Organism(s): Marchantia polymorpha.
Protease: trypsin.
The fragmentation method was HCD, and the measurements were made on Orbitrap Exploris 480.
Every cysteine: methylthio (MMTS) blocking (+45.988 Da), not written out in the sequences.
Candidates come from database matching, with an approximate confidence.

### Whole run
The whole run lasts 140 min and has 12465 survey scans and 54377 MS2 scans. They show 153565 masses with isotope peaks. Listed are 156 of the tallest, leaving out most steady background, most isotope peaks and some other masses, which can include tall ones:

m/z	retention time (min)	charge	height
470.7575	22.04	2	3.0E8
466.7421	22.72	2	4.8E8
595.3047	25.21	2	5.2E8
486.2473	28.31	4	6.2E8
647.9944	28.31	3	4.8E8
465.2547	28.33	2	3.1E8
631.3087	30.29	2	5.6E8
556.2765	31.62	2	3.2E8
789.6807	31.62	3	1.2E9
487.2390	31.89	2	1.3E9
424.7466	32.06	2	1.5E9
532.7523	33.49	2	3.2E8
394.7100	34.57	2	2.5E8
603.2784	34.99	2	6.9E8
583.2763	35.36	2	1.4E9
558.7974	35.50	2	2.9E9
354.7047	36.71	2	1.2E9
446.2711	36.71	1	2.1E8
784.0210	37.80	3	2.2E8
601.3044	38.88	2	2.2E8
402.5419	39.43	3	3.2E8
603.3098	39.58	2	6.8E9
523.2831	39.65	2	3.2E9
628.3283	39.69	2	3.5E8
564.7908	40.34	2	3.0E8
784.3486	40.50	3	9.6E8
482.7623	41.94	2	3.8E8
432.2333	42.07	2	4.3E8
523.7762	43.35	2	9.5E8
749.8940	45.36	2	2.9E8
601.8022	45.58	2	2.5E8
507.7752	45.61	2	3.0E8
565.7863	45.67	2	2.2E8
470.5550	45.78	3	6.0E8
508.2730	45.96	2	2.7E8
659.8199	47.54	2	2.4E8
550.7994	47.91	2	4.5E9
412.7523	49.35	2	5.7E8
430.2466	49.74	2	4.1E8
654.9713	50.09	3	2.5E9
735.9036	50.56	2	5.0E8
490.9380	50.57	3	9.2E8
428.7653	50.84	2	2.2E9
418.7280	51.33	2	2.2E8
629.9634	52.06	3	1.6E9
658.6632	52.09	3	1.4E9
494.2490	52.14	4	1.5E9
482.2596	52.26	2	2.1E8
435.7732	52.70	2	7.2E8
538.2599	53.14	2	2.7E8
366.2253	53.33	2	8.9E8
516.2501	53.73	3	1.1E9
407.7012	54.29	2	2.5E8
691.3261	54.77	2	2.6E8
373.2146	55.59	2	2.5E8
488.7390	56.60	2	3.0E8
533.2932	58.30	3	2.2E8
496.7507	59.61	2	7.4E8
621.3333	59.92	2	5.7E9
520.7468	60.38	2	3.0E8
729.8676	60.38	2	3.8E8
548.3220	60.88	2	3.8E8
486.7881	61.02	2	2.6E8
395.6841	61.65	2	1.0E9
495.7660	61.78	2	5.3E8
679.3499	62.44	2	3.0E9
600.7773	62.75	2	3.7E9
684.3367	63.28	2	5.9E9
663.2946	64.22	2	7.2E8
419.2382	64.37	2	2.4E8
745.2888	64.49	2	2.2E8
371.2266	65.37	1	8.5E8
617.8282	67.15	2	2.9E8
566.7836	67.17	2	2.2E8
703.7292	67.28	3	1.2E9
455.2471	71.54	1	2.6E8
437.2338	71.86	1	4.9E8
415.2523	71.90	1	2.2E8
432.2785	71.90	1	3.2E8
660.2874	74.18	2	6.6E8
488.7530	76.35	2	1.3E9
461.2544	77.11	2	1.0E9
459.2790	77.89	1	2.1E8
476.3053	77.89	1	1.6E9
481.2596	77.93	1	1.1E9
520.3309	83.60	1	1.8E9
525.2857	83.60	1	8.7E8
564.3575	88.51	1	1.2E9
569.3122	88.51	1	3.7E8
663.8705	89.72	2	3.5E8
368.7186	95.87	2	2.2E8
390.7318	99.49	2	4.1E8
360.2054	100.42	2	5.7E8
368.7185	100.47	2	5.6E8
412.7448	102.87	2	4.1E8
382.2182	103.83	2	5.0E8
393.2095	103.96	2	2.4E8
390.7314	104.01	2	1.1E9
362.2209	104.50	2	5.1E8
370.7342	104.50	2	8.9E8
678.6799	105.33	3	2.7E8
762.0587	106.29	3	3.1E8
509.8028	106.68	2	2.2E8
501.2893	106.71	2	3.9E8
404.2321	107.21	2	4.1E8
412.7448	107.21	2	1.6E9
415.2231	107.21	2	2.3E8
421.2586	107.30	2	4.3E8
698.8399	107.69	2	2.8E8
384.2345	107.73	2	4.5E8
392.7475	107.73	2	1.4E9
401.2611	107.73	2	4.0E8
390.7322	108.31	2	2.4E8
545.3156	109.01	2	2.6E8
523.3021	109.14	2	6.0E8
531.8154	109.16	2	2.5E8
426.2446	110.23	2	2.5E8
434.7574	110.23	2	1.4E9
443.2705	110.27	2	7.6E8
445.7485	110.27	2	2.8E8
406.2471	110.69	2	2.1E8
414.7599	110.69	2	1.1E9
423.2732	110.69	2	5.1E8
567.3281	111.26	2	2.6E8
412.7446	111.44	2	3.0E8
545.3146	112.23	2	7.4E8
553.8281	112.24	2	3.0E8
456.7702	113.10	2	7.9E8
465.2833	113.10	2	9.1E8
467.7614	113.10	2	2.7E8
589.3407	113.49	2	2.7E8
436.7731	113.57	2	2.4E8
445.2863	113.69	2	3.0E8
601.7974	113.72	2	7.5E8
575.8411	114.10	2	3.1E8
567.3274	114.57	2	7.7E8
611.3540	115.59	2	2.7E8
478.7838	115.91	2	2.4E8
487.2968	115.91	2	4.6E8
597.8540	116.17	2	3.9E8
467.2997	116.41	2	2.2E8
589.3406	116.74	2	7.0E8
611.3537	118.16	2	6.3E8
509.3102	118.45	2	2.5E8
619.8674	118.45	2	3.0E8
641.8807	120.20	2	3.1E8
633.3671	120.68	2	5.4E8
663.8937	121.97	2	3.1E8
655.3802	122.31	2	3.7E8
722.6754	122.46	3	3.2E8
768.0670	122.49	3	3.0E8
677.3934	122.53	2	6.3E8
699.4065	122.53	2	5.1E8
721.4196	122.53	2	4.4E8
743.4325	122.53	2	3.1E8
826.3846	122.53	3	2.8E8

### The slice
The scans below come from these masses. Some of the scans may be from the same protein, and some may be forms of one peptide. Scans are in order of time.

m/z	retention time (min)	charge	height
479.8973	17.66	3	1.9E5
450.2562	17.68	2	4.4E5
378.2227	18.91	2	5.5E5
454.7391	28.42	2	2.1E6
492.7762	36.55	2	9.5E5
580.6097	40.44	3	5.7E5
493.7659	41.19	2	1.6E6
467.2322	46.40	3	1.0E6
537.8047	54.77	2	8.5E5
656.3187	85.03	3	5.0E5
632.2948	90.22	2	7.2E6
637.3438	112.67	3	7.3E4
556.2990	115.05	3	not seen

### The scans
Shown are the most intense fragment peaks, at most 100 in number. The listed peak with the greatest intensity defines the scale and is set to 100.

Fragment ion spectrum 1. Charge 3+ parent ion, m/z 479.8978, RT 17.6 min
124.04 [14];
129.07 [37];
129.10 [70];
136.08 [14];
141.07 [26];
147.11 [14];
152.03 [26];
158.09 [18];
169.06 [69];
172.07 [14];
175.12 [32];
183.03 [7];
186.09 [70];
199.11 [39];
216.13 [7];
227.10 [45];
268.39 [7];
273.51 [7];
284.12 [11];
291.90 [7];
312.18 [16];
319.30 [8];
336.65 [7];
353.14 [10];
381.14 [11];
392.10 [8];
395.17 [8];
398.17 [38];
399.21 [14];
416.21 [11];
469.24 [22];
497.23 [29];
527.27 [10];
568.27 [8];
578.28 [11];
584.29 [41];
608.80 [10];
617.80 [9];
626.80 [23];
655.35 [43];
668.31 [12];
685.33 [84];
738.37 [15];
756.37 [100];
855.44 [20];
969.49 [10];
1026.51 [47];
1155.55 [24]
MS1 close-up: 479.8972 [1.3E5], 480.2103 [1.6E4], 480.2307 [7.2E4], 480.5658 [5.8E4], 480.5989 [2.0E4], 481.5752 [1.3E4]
Sequence: GQPEGNVATGQSHR 0.99
Identified fragments: a(2) = 158.09, b(2)-NH3 = 169.06, int GN = 172.07, y(1) = 175.12, b(2) = 186.09, int PE-CO = 199.11, int PE = 227.10, int PEG = 284.12, y(2) = 312.18, int PEGN = 398.17, y(3) = 399.21, int PEGNV = 497.23, y(4) = 527.27, int PEGNVA = 568.27, y(11) 2+ = 578.28, y(5) = 584.29, y(12)-H2O 2+ = 617.80, y(12) 2+ = 626.80, y(6)-NH3 = 668.31, y(6) = 685.33, y(7)-H2O = 738.37, y(7) = 756.37, y(8) = 855.44, y(10) = 1026.51, y(11) = 1155.55

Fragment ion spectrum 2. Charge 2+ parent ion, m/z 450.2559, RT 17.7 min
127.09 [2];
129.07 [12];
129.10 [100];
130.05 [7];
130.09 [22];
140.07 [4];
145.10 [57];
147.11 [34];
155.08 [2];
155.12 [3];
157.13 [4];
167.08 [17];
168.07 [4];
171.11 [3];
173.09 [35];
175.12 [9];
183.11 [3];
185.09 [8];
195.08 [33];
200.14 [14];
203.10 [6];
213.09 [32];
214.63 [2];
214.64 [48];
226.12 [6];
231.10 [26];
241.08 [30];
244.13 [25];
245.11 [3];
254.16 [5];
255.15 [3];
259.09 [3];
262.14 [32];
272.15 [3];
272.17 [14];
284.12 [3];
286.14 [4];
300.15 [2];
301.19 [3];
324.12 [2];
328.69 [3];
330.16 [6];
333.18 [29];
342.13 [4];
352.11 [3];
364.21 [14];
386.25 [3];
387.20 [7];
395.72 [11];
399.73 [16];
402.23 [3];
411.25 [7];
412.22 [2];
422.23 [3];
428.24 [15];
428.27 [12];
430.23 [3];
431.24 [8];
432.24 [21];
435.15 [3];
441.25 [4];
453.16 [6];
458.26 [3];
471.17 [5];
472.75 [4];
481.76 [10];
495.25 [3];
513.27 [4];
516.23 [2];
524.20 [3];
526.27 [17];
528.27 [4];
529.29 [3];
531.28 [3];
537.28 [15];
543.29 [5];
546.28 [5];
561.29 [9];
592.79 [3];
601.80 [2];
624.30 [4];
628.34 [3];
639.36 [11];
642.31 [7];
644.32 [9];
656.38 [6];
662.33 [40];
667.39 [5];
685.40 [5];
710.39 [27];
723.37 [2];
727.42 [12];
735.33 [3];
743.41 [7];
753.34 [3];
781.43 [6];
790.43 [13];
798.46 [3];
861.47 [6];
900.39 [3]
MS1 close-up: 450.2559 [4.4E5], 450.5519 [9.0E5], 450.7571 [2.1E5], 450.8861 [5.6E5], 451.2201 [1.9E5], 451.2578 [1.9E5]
Sequence: TAAIDRPR 0.99
Identified fragments: a(2) = 145.10, b(2)-H2O = 155.08, b(2) = 173.09, y(1) = 175.12, b(3)-H2O = 226.12, b(3) = 244.13, y(2)-H2O = 254.16, y(2)-NH3 = 255.15, y(4) 2+ = 272.15, y(2) = 272.17, int AID = 300.15, y(5) 2+ = 328.69, y(6) 2+ = 364.21, y(7) 2+ = 399.73, y(3)-NH3 = 411.25, y(3) = 428.27, prec-H2O 2+ = 441.25, y(4)-NH3 = 526.27, y(4) = 543.29, b(6) = 628.34, y(5)-NH3 = 639.36, y(5) = 656.38, y(6)-NH3 = 710.39, y(6) = 727.42, y(7)-NH3 = 781.43, y(7) = 798.46
Probable co-eluting peptide: EEETAKTEVADK/3 at m/z 450.55, with y(1) = 147.11, b(2) = 259.09, y(2) = 262.14, y(3) = 333.18, y(4) = 432.24, y(5) = 561.29, y(6) = 662.33, y(7) = 790.43, y(8) = 861.47

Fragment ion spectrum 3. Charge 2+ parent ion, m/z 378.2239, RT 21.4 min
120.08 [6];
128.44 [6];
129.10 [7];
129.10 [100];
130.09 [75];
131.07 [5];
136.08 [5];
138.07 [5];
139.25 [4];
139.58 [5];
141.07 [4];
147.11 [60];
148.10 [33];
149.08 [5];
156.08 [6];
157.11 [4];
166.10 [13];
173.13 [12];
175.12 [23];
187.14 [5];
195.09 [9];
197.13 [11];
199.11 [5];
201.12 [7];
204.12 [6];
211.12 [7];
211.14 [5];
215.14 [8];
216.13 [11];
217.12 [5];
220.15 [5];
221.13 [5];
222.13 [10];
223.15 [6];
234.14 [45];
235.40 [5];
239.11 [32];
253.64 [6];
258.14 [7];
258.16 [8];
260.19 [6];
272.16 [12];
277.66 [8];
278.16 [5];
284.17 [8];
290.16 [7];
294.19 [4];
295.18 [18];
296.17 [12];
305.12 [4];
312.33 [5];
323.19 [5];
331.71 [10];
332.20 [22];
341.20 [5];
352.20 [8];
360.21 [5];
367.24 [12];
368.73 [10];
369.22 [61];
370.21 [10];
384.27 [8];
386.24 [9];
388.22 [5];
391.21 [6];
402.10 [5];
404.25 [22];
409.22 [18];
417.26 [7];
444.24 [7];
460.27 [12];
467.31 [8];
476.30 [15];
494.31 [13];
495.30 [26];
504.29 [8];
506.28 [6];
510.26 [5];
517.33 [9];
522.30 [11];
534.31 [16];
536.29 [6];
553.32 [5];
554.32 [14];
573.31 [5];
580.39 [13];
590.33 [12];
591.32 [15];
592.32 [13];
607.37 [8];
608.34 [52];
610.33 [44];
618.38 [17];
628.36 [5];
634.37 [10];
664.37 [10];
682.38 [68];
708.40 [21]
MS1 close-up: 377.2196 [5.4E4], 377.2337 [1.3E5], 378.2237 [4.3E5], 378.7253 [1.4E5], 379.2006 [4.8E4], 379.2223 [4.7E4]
Sequence: HTLGLSK 0.90
Identified fragments: y(1)-H2O = 129.10, y(1)-NH3 = 130.09, y(1) = 147.11, a(2) = 211.12, y(2)-H2O = 216.13, y(2)-NH3 = 217.12, y(2) = 234.14, b(2) = 239.11, int GLS = 258.14, int TLG = 272.16, b(3) = 352.20, prec-H2O 2+ = 369.22, y(4)-H2O = 386.24, b(4)-H2O = 391.21, y(4) = 404.25, b(4) = 409.22, a(5) = 494.31, b(5)-H2O = 504.29, y(5) = 517.33, b(5) = 522.30, b(6)-H2O = 591.32, y(6) = 618.38

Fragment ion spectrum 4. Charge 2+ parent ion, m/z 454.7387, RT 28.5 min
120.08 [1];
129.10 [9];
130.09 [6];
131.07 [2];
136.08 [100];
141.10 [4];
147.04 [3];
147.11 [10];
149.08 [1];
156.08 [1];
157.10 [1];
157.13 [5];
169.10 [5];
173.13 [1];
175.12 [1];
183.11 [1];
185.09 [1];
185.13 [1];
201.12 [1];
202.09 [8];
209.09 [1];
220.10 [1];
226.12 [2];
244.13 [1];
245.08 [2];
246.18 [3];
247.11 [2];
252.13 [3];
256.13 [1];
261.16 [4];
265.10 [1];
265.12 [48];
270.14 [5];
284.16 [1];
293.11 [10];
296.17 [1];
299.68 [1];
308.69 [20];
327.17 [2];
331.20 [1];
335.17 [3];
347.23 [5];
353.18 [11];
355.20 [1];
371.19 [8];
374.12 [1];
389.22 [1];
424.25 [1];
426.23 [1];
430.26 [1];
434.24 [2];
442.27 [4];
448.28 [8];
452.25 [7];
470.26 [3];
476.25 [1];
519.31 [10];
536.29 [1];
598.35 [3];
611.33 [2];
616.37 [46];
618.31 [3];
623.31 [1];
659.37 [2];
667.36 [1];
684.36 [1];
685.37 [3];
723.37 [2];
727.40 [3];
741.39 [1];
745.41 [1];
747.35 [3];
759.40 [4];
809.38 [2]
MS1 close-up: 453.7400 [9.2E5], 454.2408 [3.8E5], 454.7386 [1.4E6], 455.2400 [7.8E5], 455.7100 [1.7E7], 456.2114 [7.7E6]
Sequence: YEPATTVK 0.99
Identified fragments: y(1)-H2O = 129.10, y(1)-NH3 = 130.09, Y immonium = 136.08, int PA-CO = 141.10, y(1) = 147.11, int PA = 169.10, int TV-CO = 173.13, int TV-H2O = 183.11, int TV = 201.12, y(2) = 246.18, int PAT-H2O = 252.13, a(2) = 265.12, int PAT = 270.14, b(2) = 293.11, y(6)-H2O 2+ = 299.68, y(6) 2+ = 308.69, y(3) = 347.23, int PATT = 371.19, y(4)-H2O = 430.26, y(4) = 448.28, int PATTV = 470.26, y(5) = 519.31, y(6)-H2O = 598.35, y(6) = 616.37, y(7)-H2O = 727.40, y(7) = 745.41

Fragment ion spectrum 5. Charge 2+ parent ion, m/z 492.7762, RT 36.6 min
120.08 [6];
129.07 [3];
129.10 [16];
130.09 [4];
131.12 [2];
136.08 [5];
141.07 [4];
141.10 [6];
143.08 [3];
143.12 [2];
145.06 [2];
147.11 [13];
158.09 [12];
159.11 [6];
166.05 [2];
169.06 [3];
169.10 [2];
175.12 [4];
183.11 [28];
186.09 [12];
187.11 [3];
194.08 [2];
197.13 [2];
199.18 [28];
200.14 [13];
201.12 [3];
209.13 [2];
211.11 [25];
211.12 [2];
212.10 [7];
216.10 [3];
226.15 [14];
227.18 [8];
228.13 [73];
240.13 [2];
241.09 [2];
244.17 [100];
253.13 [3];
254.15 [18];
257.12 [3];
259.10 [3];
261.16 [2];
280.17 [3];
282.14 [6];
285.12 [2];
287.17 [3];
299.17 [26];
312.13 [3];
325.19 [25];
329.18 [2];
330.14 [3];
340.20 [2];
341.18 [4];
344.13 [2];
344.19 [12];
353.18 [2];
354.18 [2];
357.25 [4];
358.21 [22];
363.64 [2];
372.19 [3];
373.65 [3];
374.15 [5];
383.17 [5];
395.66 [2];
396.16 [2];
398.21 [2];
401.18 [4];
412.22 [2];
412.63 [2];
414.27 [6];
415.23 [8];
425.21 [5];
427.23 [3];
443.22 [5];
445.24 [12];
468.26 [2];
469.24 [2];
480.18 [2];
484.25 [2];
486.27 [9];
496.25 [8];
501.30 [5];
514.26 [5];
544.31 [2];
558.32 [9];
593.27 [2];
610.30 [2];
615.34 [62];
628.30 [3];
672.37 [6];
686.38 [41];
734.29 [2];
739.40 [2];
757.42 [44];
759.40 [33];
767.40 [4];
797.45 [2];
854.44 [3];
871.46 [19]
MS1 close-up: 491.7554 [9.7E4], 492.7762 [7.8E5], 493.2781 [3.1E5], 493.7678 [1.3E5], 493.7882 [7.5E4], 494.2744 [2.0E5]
Sequence: LNAAGGSGLPK 0.99
Identified fragments: int AG = 129.07, y(1)-H2O = 129.10, y(1)-NH3 = 130.09, int AA = 143.08, int GS = 145.06, y(1) = 147.11, int NA-CO = 158.09, int NA = 186.09, a(2) = 200.14, b(2)-NH3 = 211.11, y(2)-H2O = 226.15, b(2) = 228.13, y(2) = 244.17, int NAA = 257.12, int GGSG = 259.10, b(3)-NH3 = 282.14, b(3) = 299.17, b(4)-NH3 = 353.18, y(3) = 357.25, y(4) = 414.27, b(5) = 427.23, b(6) = 484.25, y(5) = 501.30, y(6) = 558.32, b(8)-H2O = 610.30, y(7) = 615.34, b(8) = 628.30, y(8) = 686.38, y(9) = 757.42, y(10)-NH3 = 854.44, y(10) = 871.46

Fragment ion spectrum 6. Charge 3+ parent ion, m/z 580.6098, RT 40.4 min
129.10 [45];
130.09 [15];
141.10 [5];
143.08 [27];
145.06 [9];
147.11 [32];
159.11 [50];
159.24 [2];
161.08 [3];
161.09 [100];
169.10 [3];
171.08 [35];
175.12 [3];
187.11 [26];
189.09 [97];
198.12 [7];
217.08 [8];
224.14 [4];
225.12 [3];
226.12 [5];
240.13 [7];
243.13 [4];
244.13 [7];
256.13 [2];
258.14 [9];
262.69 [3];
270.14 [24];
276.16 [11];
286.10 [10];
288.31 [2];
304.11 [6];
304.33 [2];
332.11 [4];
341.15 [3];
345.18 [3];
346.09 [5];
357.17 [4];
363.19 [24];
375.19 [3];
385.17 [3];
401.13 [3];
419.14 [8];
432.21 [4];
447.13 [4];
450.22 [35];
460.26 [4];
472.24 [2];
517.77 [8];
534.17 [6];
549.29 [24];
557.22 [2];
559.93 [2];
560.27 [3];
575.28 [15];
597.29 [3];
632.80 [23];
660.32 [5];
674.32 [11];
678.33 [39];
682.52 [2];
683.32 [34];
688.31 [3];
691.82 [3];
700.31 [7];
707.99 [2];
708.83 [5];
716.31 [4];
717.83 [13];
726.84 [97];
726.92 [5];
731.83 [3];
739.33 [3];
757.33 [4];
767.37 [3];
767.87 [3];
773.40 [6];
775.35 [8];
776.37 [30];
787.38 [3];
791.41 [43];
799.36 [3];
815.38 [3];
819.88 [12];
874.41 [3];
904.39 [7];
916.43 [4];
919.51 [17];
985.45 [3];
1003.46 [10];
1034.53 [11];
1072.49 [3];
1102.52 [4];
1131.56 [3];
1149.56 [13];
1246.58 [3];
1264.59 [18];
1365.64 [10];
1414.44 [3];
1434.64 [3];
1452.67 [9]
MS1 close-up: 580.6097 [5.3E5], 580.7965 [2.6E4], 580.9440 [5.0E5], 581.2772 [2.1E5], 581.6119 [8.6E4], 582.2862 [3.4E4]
Sequence: TSVSTDDDKLEVSSEK 0.99
Identified fragments: y(1)-H2O = 129.10, y(1)-NH3 = 130.09, y(1) = 147.11, int SV-CO = 159.11, a(2) = 161.09, int SV-H2O = 169.10, b(2)-H2O = 171.08, int SV = 187.11, b(2) = 189.09, int TD = 217.08, int LE-H2O = 225.12, int LE = 243.13, int DK = 244.13, y(2)-H2O = 258.14, b(3)-H2O = 270.14, y(2) = 276.16, int STD-H2O = 286.10, int STD = 304.11, int TDD = 332.11, y(3)-H2O = 345.18, int DDD = 346.09, b(4)-H2O = 357.17, y(3) = 363.19, b(4) = 375.19, int STDD = 419.14, y(4)-H2O = 432.21, int TDDD = 447.13, y(4) = 450.22, y(8) 2+ = 460.26, int DDKL = 472.24, y(9) 2+ = 517.77, y(5) = 549.29, y(10) 2+ = 575.28, y(11) 2+ = 632.80, y(6)-H2O = 660.32, y(12)-H2O 2+ = 674.32, y(6) = 678.33, y(12) 2+ = 683.32, y(13)-H2O 2+ = 717.83, y(13) 2+ = 726.84, y(14)-H2O 2+ = 767.37, y(7)-H2O = 773.40, y(14) 2+ = 776.37, y(7) = 791.41, y(15) 2+ = 819.88, y(8) = 919.51, y(9) = 1034.53, y(10)-H2O = 1131.56, y(10) = 1149.56, y(11)-H2O = 1246.58, y(11) = 1264.59, y(12) = 1365.64, y(13) = 1452.67

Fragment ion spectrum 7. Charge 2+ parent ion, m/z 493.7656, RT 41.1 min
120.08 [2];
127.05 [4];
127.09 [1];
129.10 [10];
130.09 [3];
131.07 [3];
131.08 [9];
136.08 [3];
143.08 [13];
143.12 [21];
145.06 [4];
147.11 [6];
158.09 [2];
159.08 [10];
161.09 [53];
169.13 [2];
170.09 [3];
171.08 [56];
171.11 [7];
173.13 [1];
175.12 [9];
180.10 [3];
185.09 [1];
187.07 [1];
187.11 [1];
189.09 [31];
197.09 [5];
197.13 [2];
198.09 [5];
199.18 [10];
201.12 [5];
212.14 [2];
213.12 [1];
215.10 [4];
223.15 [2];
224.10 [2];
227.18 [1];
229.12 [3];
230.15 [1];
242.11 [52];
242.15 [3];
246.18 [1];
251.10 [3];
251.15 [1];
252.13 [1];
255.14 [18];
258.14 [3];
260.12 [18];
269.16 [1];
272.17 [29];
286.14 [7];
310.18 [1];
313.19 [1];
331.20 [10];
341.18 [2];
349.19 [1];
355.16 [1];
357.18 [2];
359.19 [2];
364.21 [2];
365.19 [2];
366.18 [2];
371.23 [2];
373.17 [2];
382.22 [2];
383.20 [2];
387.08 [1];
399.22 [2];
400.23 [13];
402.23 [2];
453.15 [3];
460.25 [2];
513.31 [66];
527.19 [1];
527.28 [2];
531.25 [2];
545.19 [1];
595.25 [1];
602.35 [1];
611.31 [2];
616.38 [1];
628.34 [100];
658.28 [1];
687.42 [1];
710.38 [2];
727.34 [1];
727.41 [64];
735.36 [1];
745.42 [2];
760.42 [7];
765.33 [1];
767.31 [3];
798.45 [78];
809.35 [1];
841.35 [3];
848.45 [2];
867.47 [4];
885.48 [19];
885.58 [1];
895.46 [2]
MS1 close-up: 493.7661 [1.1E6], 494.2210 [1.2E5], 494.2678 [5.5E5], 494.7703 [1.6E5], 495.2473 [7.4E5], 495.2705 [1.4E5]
Sequence: TSAVDLQPR 0.99
Identified fragments: int SA-CO = 131.08, int AV-CO = 143.12, y(1)-NH3 = 158.09, int SA = 159.08, a(2) = 161.09, b(2)-H2O = 171.08, int AV = 171.11, y(1) = 175.12, int VD-CO = 187.11, b(2) = 189.09, int DL-CO = 201.12, int VD = 215.10, int DL = 229.12, b(3)-H2O = 242.11, int LQ = 242.15, y(2)-NH3 = 255.14, int SAV = 258.14, b(3) = 260.12, y(2) = 272.17, int AVD = 286.14, a(4) = 331.20, b(4)-H2O = 341.18, int DLQ = 357.18, b(4) = 359.19, y(6) 2+ = 364.21, int SAVD = 373.17, y(3)-H2O = 382.22, y(3)-NH3 = 383.20, int AVDL = 399.22, y(3) = 400.23, y(4) = 513.31, y(5)-NH3 = 611.31, y(5) = 628.34, y(6)-NH3 = 710.38, y(6) = 727.41, y(7) = 798.45, y(8)-H2O = 867.47, y(8) = 885.48

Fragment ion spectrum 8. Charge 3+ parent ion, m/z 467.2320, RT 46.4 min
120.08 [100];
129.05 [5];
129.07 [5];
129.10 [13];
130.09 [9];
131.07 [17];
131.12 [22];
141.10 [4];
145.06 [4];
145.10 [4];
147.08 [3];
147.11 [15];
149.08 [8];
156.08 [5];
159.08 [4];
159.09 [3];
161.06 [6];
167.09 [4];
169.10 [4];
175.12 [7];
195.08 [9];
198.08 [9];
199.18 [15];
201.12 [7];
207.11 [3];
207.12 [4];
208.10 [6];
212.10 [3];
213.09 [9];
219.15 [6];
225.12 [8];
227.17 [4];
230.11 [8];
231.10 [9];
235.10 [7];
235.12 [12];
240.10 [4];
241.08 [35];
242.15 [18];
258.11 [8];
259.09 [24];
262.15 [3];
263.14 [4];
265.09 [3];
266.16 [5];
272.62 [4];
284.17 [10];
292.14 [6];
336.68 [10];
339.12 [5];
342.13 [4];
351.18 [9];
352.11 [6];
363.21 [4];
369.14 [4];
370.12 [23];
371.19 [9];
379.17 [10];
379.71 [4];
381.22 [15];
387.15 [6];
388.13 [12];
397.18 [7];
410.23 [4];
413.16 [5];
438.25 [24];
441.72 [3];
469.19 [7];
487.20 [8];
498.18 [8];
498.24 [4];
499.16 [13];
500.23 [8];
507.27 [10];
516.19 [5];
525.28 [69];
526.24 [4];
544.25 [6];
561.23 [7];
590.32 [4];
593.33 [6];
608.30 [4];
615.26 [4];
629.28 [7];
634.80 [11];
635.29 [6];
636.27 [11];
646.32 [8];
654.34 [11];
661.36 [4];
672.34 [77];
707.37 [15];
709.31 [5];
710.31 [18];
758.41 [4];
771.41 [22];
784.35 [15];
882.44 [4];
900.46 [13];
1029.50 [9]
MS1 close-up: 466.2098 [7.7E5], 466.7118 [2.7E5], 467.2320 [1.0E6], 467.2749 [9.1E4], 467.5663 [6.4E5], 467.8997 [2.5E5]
Sequence: IQEEEVFSGPHK 0.99
Identified fragments: F immonium = 120.08, y(1)-H2O = 129.10, y(1)-NH3 = 130.09, int SG = 145.06, y(1) = 147.11, int PH-CO = 207.12, b(2)-NH3 = 225.12, int QE-CO = 230.11, int EE-CO = 231.10, int PH = 235.12, int QE-H2O = 240.10, int EE-H2O = 241.08, b(2) = 242.15, int QE = 258.11, int EE = 259.09, y(5) 2+ = 263.14, y(2)-H2O = 266.16, y(2) = 284.17, int GPH = 292.14, y(6) 2+ = 336.68, y(3)-H2O = 363.21, int QEE-H2O = 369.14, int EEE-H2O = 370.12, b(3) = 371.19, int SGPH = 379.17, y(3) = 381.22, int QEE = 387.15, int EEE = 388.13, y(4) = 438.25, y(8)-H2O 2+ = 441.72, b(4) = 500.23, y(5)-H2O = 507.27, int QEEE = 516.19, y(5) = 525.28, b(5) = 629.28, y(11)-H2O 2+ = 634.80, y(11)-NH3 2+ = 635.29, y(6)-H2O = 654.34, y(6) = 672.34, y(7) = 771.41, y(8)-H2O = 882.44, y(8) = 900.46, y(9) = 1029.50

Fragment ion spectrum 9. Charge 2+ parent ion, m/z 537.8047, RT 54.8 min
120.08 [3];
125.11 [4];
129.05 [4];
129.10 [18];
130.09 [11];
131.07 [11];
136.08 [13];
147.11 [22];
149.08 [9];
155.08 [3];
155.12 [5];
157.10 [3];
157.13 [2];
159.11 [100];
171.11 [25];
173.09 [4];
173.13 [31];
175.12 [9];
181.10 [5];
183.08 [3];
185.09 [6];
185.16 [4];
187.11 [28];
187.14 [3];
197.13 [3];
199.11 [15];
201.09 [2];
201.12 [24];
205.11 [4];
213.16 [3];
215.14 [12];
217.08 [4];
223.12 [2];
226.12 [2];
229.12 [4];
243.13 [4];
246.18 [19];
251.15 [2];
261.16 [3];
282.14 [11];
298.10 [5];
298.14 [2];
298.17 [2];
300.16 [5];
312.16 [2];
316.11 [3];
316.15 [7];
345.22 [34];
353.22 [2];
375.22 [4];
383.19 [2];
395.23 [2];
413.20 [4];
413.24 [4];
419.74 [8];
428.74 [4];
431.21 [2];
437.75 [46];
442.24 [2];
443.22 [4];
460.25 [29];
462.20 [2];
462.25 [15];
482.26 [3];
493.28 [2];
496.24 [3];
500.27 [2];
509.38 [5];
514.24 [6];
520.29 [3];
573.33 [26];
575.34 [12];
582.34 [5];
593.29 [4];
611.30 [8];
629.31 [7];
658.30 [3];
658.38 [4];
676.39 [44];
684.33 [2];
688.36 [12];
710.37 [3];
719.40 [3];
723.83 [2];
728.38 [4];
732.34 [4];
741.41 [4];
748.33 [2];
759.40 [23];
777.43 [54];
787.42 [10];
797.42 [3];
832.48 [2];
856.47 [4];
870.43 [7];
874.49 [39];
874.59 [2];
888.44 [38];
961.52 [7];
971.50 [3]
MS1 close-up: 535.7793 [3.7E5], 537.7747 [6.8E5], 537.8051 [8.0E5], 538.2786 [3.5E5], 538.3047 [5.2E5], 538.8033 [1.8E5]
Sequence: LSPTTLSEVK 0.99
Identified fragments: y(1)-H2O = 129.10, y(1)-NH3 = 130.09, y(1) = 147.11, a(2) = 173.13, b(2) = 201.12, y(2) = 246.18, int PTT-H2O = 282.14, int SEV-H2O = 298.14, b(3) = 298.17, int PTT = 300.16, int SEV = 316.15, y(3) = 375.22, int PTTL = 413.24, y(8)-H2O 2+ = 428.74, int TLSE = 431.21, y(8) 2+ = 437.75, y(4) = 462.25, b(5)-H2O = 482.26, b(5) = 500.27, y(5) = 575.34, int PTTLSE = 629.31, y(6)-H2O = 658.38, y(6) = 676.39, y(7) = 777.43, y(8)-H2O = 856.47, y(8) = 874.49, y(9) = 961.52

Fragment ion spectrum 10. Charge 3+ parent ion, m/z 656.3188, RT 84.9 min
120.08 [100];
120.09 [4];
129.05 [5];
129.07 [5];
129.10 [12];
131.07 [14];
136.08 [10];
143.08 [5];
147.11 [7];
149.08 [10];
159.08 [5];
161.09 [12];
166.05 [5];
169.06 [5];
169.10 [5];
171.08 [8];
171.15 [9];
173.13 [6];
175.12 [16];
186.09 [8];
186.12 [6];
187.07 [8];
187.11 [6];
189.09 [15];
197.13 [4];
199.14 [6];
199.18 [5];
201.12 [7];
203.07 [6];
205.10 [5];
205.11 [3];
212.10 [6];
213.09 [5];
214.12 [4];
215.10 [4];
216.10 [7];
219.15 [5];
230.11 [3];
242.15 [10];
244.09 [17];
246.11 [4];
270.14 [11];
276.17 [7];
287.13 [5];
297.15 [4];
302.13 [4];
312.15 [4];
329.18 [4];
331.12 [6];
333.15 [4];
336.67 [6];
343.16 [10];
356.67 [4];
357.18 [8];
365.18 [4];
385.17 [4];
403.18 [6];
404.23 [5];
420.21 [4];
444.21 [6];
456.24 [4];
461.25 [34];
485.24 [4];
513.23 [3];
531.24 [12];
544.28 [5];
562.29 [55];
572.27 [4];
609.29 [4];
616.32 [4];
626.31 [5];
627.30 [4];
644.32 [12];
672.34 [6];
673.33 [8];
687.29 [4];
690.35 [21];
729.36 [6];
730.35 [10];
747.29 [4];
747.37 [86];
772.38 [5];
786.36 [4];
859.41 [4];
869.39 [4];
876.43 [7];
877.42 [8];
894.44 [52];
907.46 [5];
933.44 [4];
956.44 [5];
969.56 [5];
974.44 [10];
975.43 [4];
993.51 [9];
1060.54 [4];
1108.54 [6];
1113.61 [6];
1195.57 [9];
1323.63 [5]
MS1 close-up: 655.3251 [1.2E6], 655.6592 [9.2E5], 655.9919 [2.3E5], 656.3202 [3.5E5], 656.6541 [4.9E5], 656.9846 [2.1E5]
Sequence: STVDQLQSDVFGQTGQTR 0.99
Identified fragments: F immonium = 120.08, int TG = 159.08, a(2) = 161.09, b(2)-H2O = 171.08, int TV-CO = 173.13, y(1) = 175.12, int GQ = 186.09, int VD-CO = 187.11, b(2) = 189.09, int TV = 201.12, int SD = 203.07, int FG = 205.10, int QT-H2O = 212.10, int VD = 215.10, int QS = 216.10, int QT = 230.11, int QL = 242.15, int DQ = 244.09, b(3)-H2O = 270.14, y(2) = 276.17, int GQT = 287.13, int SDV = 302.13, int LQS = 329.18, int QSD = 331.12, int FGQ = 333.15, y(6)-H2O 2+ = 336.67, int VDQ = 343.16, int DQL = 357.18, y(7)-H2O 2+ = 365.18, b(4)-H2O = 385.17, b(4) = 403.18, y(3) = 404.23, int TVDQ = 444.21, int VDQL = 456.24, y(4) = 461.25, int DQLQ = 485.24, b(5)-H2O = 513.23, b(5) = 531.24, y(5)-H2O = 544.28, y(5) = 562.29, a(6) = 616.32, b(6)-H2O = 626.31, y(17) 3+ = 627.30, b(6) = 644.32, y(6)-H2O = 672.34, y(6)-NH3 = 673.33, y(6) = 690.35, y(7)-H2O = 729.36, y(7)-NH3 = 730.35, y(7) = 747.37, b(7) = 772.38, b(8) = 859.41, y(8)-H2O = 876.43, y(8)-NH3 = 877.42, y(8) = 894.44, b(9)-H2O = 956.44, b(9) = 974.44, y(9) = 993.51, y(10) = 1108.54, y(11) = 1195.57, y(12) = 1323.63

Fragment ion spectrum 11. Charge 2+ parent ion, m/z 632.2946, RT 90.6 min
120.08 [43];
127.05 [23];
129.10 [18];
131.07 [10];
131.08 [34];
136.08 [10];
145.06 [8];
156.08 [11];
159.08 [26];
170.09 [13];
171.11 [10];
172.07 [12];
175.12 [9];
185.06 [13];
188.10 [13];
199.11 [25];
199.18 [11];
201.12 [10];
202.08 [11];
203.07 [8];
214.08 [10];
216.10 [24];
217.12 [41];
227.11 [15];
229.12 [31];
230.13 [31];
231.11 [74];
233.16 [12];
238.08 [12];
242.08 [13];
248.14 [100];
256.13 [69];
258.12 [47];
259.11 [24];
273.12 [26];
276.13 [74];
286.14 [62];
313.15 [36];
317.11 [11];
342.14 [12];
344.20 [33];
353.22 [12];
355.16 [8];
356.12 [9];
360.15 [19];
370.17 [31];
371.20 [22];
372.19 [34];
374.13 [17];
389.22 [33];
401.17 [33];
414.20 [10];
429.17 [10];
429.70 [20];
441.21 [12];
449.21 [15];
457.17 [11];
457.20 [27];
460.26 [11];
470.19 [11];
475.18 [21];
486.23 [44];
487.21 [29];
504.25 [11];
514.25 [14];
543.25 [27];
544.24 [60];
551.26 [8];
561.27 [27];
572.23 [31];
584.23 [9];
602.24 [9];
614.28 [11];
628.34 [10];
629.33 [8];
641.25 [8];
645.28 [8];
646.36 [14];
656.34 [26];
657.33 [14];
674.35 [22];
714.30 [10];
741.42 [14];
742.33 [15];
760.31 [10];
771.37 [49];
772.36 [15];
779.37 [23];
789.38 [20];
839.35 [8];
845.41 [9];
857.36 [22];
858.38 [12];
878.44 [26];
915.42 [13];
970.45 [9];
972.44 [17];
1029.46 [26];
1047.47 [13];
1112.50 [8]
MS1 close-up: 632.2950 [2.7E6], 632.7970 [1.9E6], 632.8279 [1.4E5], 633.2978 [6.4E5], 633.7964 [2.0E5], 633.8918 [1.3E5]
Sequence: no reliable match

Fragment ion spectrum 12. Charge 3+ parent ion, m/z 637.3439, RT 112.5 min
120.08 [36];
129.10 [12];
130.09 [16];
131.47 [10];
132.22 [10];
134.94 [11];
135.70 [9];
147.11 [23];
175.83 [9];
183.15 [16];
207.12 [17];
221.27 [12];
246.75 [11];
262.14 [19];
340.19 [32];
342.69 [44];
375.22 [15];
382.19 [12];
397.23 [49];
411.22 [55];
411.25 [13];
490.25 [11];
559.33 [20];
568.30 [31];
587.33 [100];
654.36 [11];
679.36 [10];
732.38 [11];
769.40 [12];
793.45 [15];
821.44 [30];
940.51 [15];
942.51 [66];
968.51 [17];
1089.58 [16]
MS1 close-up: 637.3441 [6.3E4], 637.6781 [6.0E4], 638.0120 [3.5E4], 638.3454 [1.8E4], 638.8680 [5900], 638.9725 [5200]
Sequence: SRFPVPHFPLEIDIDK 0.99
Identified fragments: F immonium = 120.08, y(1)-H2O = 129.10, y(1)-NH3 = 130.09, y(1) = 147.11, y(2) = 262.14, int PLE = 340.19, b(6) 2+ = 342.69, y(3) = 375.22, int PHF = 382.19, b(7) 2+ = 411.22, y(4) = 490.25, a(5) = 559.33, int PLEID = 568.30, b(5) = 587.33, y(6) = 732.38, a(7) = 793.45, b(7) = 821.44, a(8) = 940.51, y(8) = 942.51, b(8) = 968.51, y(9) = 1089.58

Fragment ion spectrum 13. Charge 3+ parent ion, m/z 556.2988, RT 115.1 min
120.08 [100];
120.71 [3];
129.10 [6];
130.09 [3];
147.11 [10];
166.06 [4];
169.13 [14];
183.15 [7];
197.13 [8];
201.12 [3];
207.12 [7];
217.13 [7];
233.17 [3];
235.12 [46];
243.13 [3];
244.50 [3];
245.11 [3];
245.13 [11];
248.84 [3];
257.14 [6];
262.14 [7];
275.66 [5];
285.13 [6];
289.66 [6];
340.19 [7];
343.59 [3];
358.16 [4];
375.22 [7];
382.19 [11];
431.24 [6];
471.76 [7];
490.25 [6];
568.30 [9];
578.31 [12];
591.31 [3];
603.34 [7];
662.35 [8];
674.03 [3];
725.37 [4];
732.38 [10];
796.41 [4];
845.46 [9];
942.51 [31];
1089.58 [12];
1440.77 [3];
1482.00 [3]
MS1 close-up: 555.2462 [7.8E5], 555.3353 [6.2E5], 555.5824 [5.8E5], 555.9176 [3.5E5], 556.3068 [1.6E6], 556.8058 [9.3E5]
Compared with scan 12, the neutral mass is about 243.14 Da lighter. Shared peaks include scan 12's y(1), y(2), y(3), y(4), y(6), y(8) and y(9). Shifted by that mass, divided by the ion's charge: scan 12's b(7) to 578.31 (b(5) here), b(7) 2+ to 289.66 (b(5) 2+ here), b(8) to 725.37 (b(6) here).
Sequence: FPVPHFPLEIDIDK 0.99
Identified fragments: F immonium = 120.08, y(1)-H2O = 129.10, y(1)-NH3 = 130.09, y(1) = 147.11, int PV-CO = 169.13, int PV = 197.13, int PH-CO = 207.12, a(2) = 217.13, int PH = 235.12, int LE = 243.13, y(2)-NH3 = 245.11, b(2) = 245.13, int HF-CO = 257.14, y(2) = 262.14, int HF = 285.13, b(5) 2+ = 289.66, int PLE = 340.19, int EID = 358.16, y(3) = 375.22, int PHF = 382.19, int PVPH = 431.24, y(8) 2+ = 471.76, y(4) = 490.25, int PLEID = 568.30, b(5) = 578.31, y(5) = 603.34, y(11) 2+ = 662.35, b(6) = 725.37, y(6) = 732.38, y(7) = 845.46, y(8) = 942.51, y(9) = 1089.58

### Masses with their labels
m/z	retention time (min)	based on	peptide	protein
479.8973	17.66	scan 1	GQPEGNVATGQSHR	RNA helicase (A0A176W7Y6)
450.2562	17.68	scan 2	TAAIDRPR	DUF668 domain-containing protein (A0AAF6ATX9)
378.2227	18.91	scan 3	HTLGLSK	DUF668 domain-containing protein (A0AAF6AKT4)
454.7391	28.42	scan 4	YEPATTVK	DUF668 domain-containing protein (A0AAF6AKT4)
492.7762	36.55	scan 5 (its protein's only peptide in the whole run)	LNAAGGSGLPK	RAVE complex protein Rav1 C-terminal domain-containing protein (A0AAF6ASL9) (rests on one peptide)
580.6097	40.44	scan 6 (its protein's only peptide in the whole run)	TSVSTDDDKLEVSSEK	Uncharacterized protein (A0A176VYZ4) (rests on one peptide)
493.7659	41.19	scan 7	TSAVDLQPR	DUF668 domain-containing protein (A0AAF6ATX9)
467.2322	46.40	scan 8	IQEEEVFSGPHK	DUF668 domain-containing protein (A0AAF6AKT4)
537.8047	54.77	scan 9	LSPTTLSEVK	RNA helicase (A0A176W7Y6)
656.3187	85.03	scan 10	STVDQLQSDVFGQTGQTR	DUF668 domain-containing protein (A0AAF6ATX9)
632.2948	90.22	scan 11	unlabelled	-
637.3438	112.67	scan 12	SRFPVPHFPLEIDIDK	DUF668 domain-containing protein (A0AAF6AKT4)
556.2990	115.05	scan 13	FPVPHFPLEIDIDK	DUF668 domain-containing protein (A0AAF6AKT4)

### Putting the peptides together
- Scans 1 and 9: 2 peptides of RNA helicase (AXG93_223s1020, A0A176W7Y6). These scans cover residues 644-667 of its 1540 residues.
- Scans 2, 7 and 10: 3 peptides of DUF668 domain-containing protein (Mp_1g24740, A0AAF6ATX9). These scans cover residues 422-430, 432-439 and 441-458 of its 638 residues.
- Scans 3, 4, 8, 12 and 13: 5 peptides of DUF668 domain-containing protein (Mp_1g02670, A0AAF6AKT4). These scans cover residues 34-41, 294-305, 624-630 and 672-687 of its 718 residues.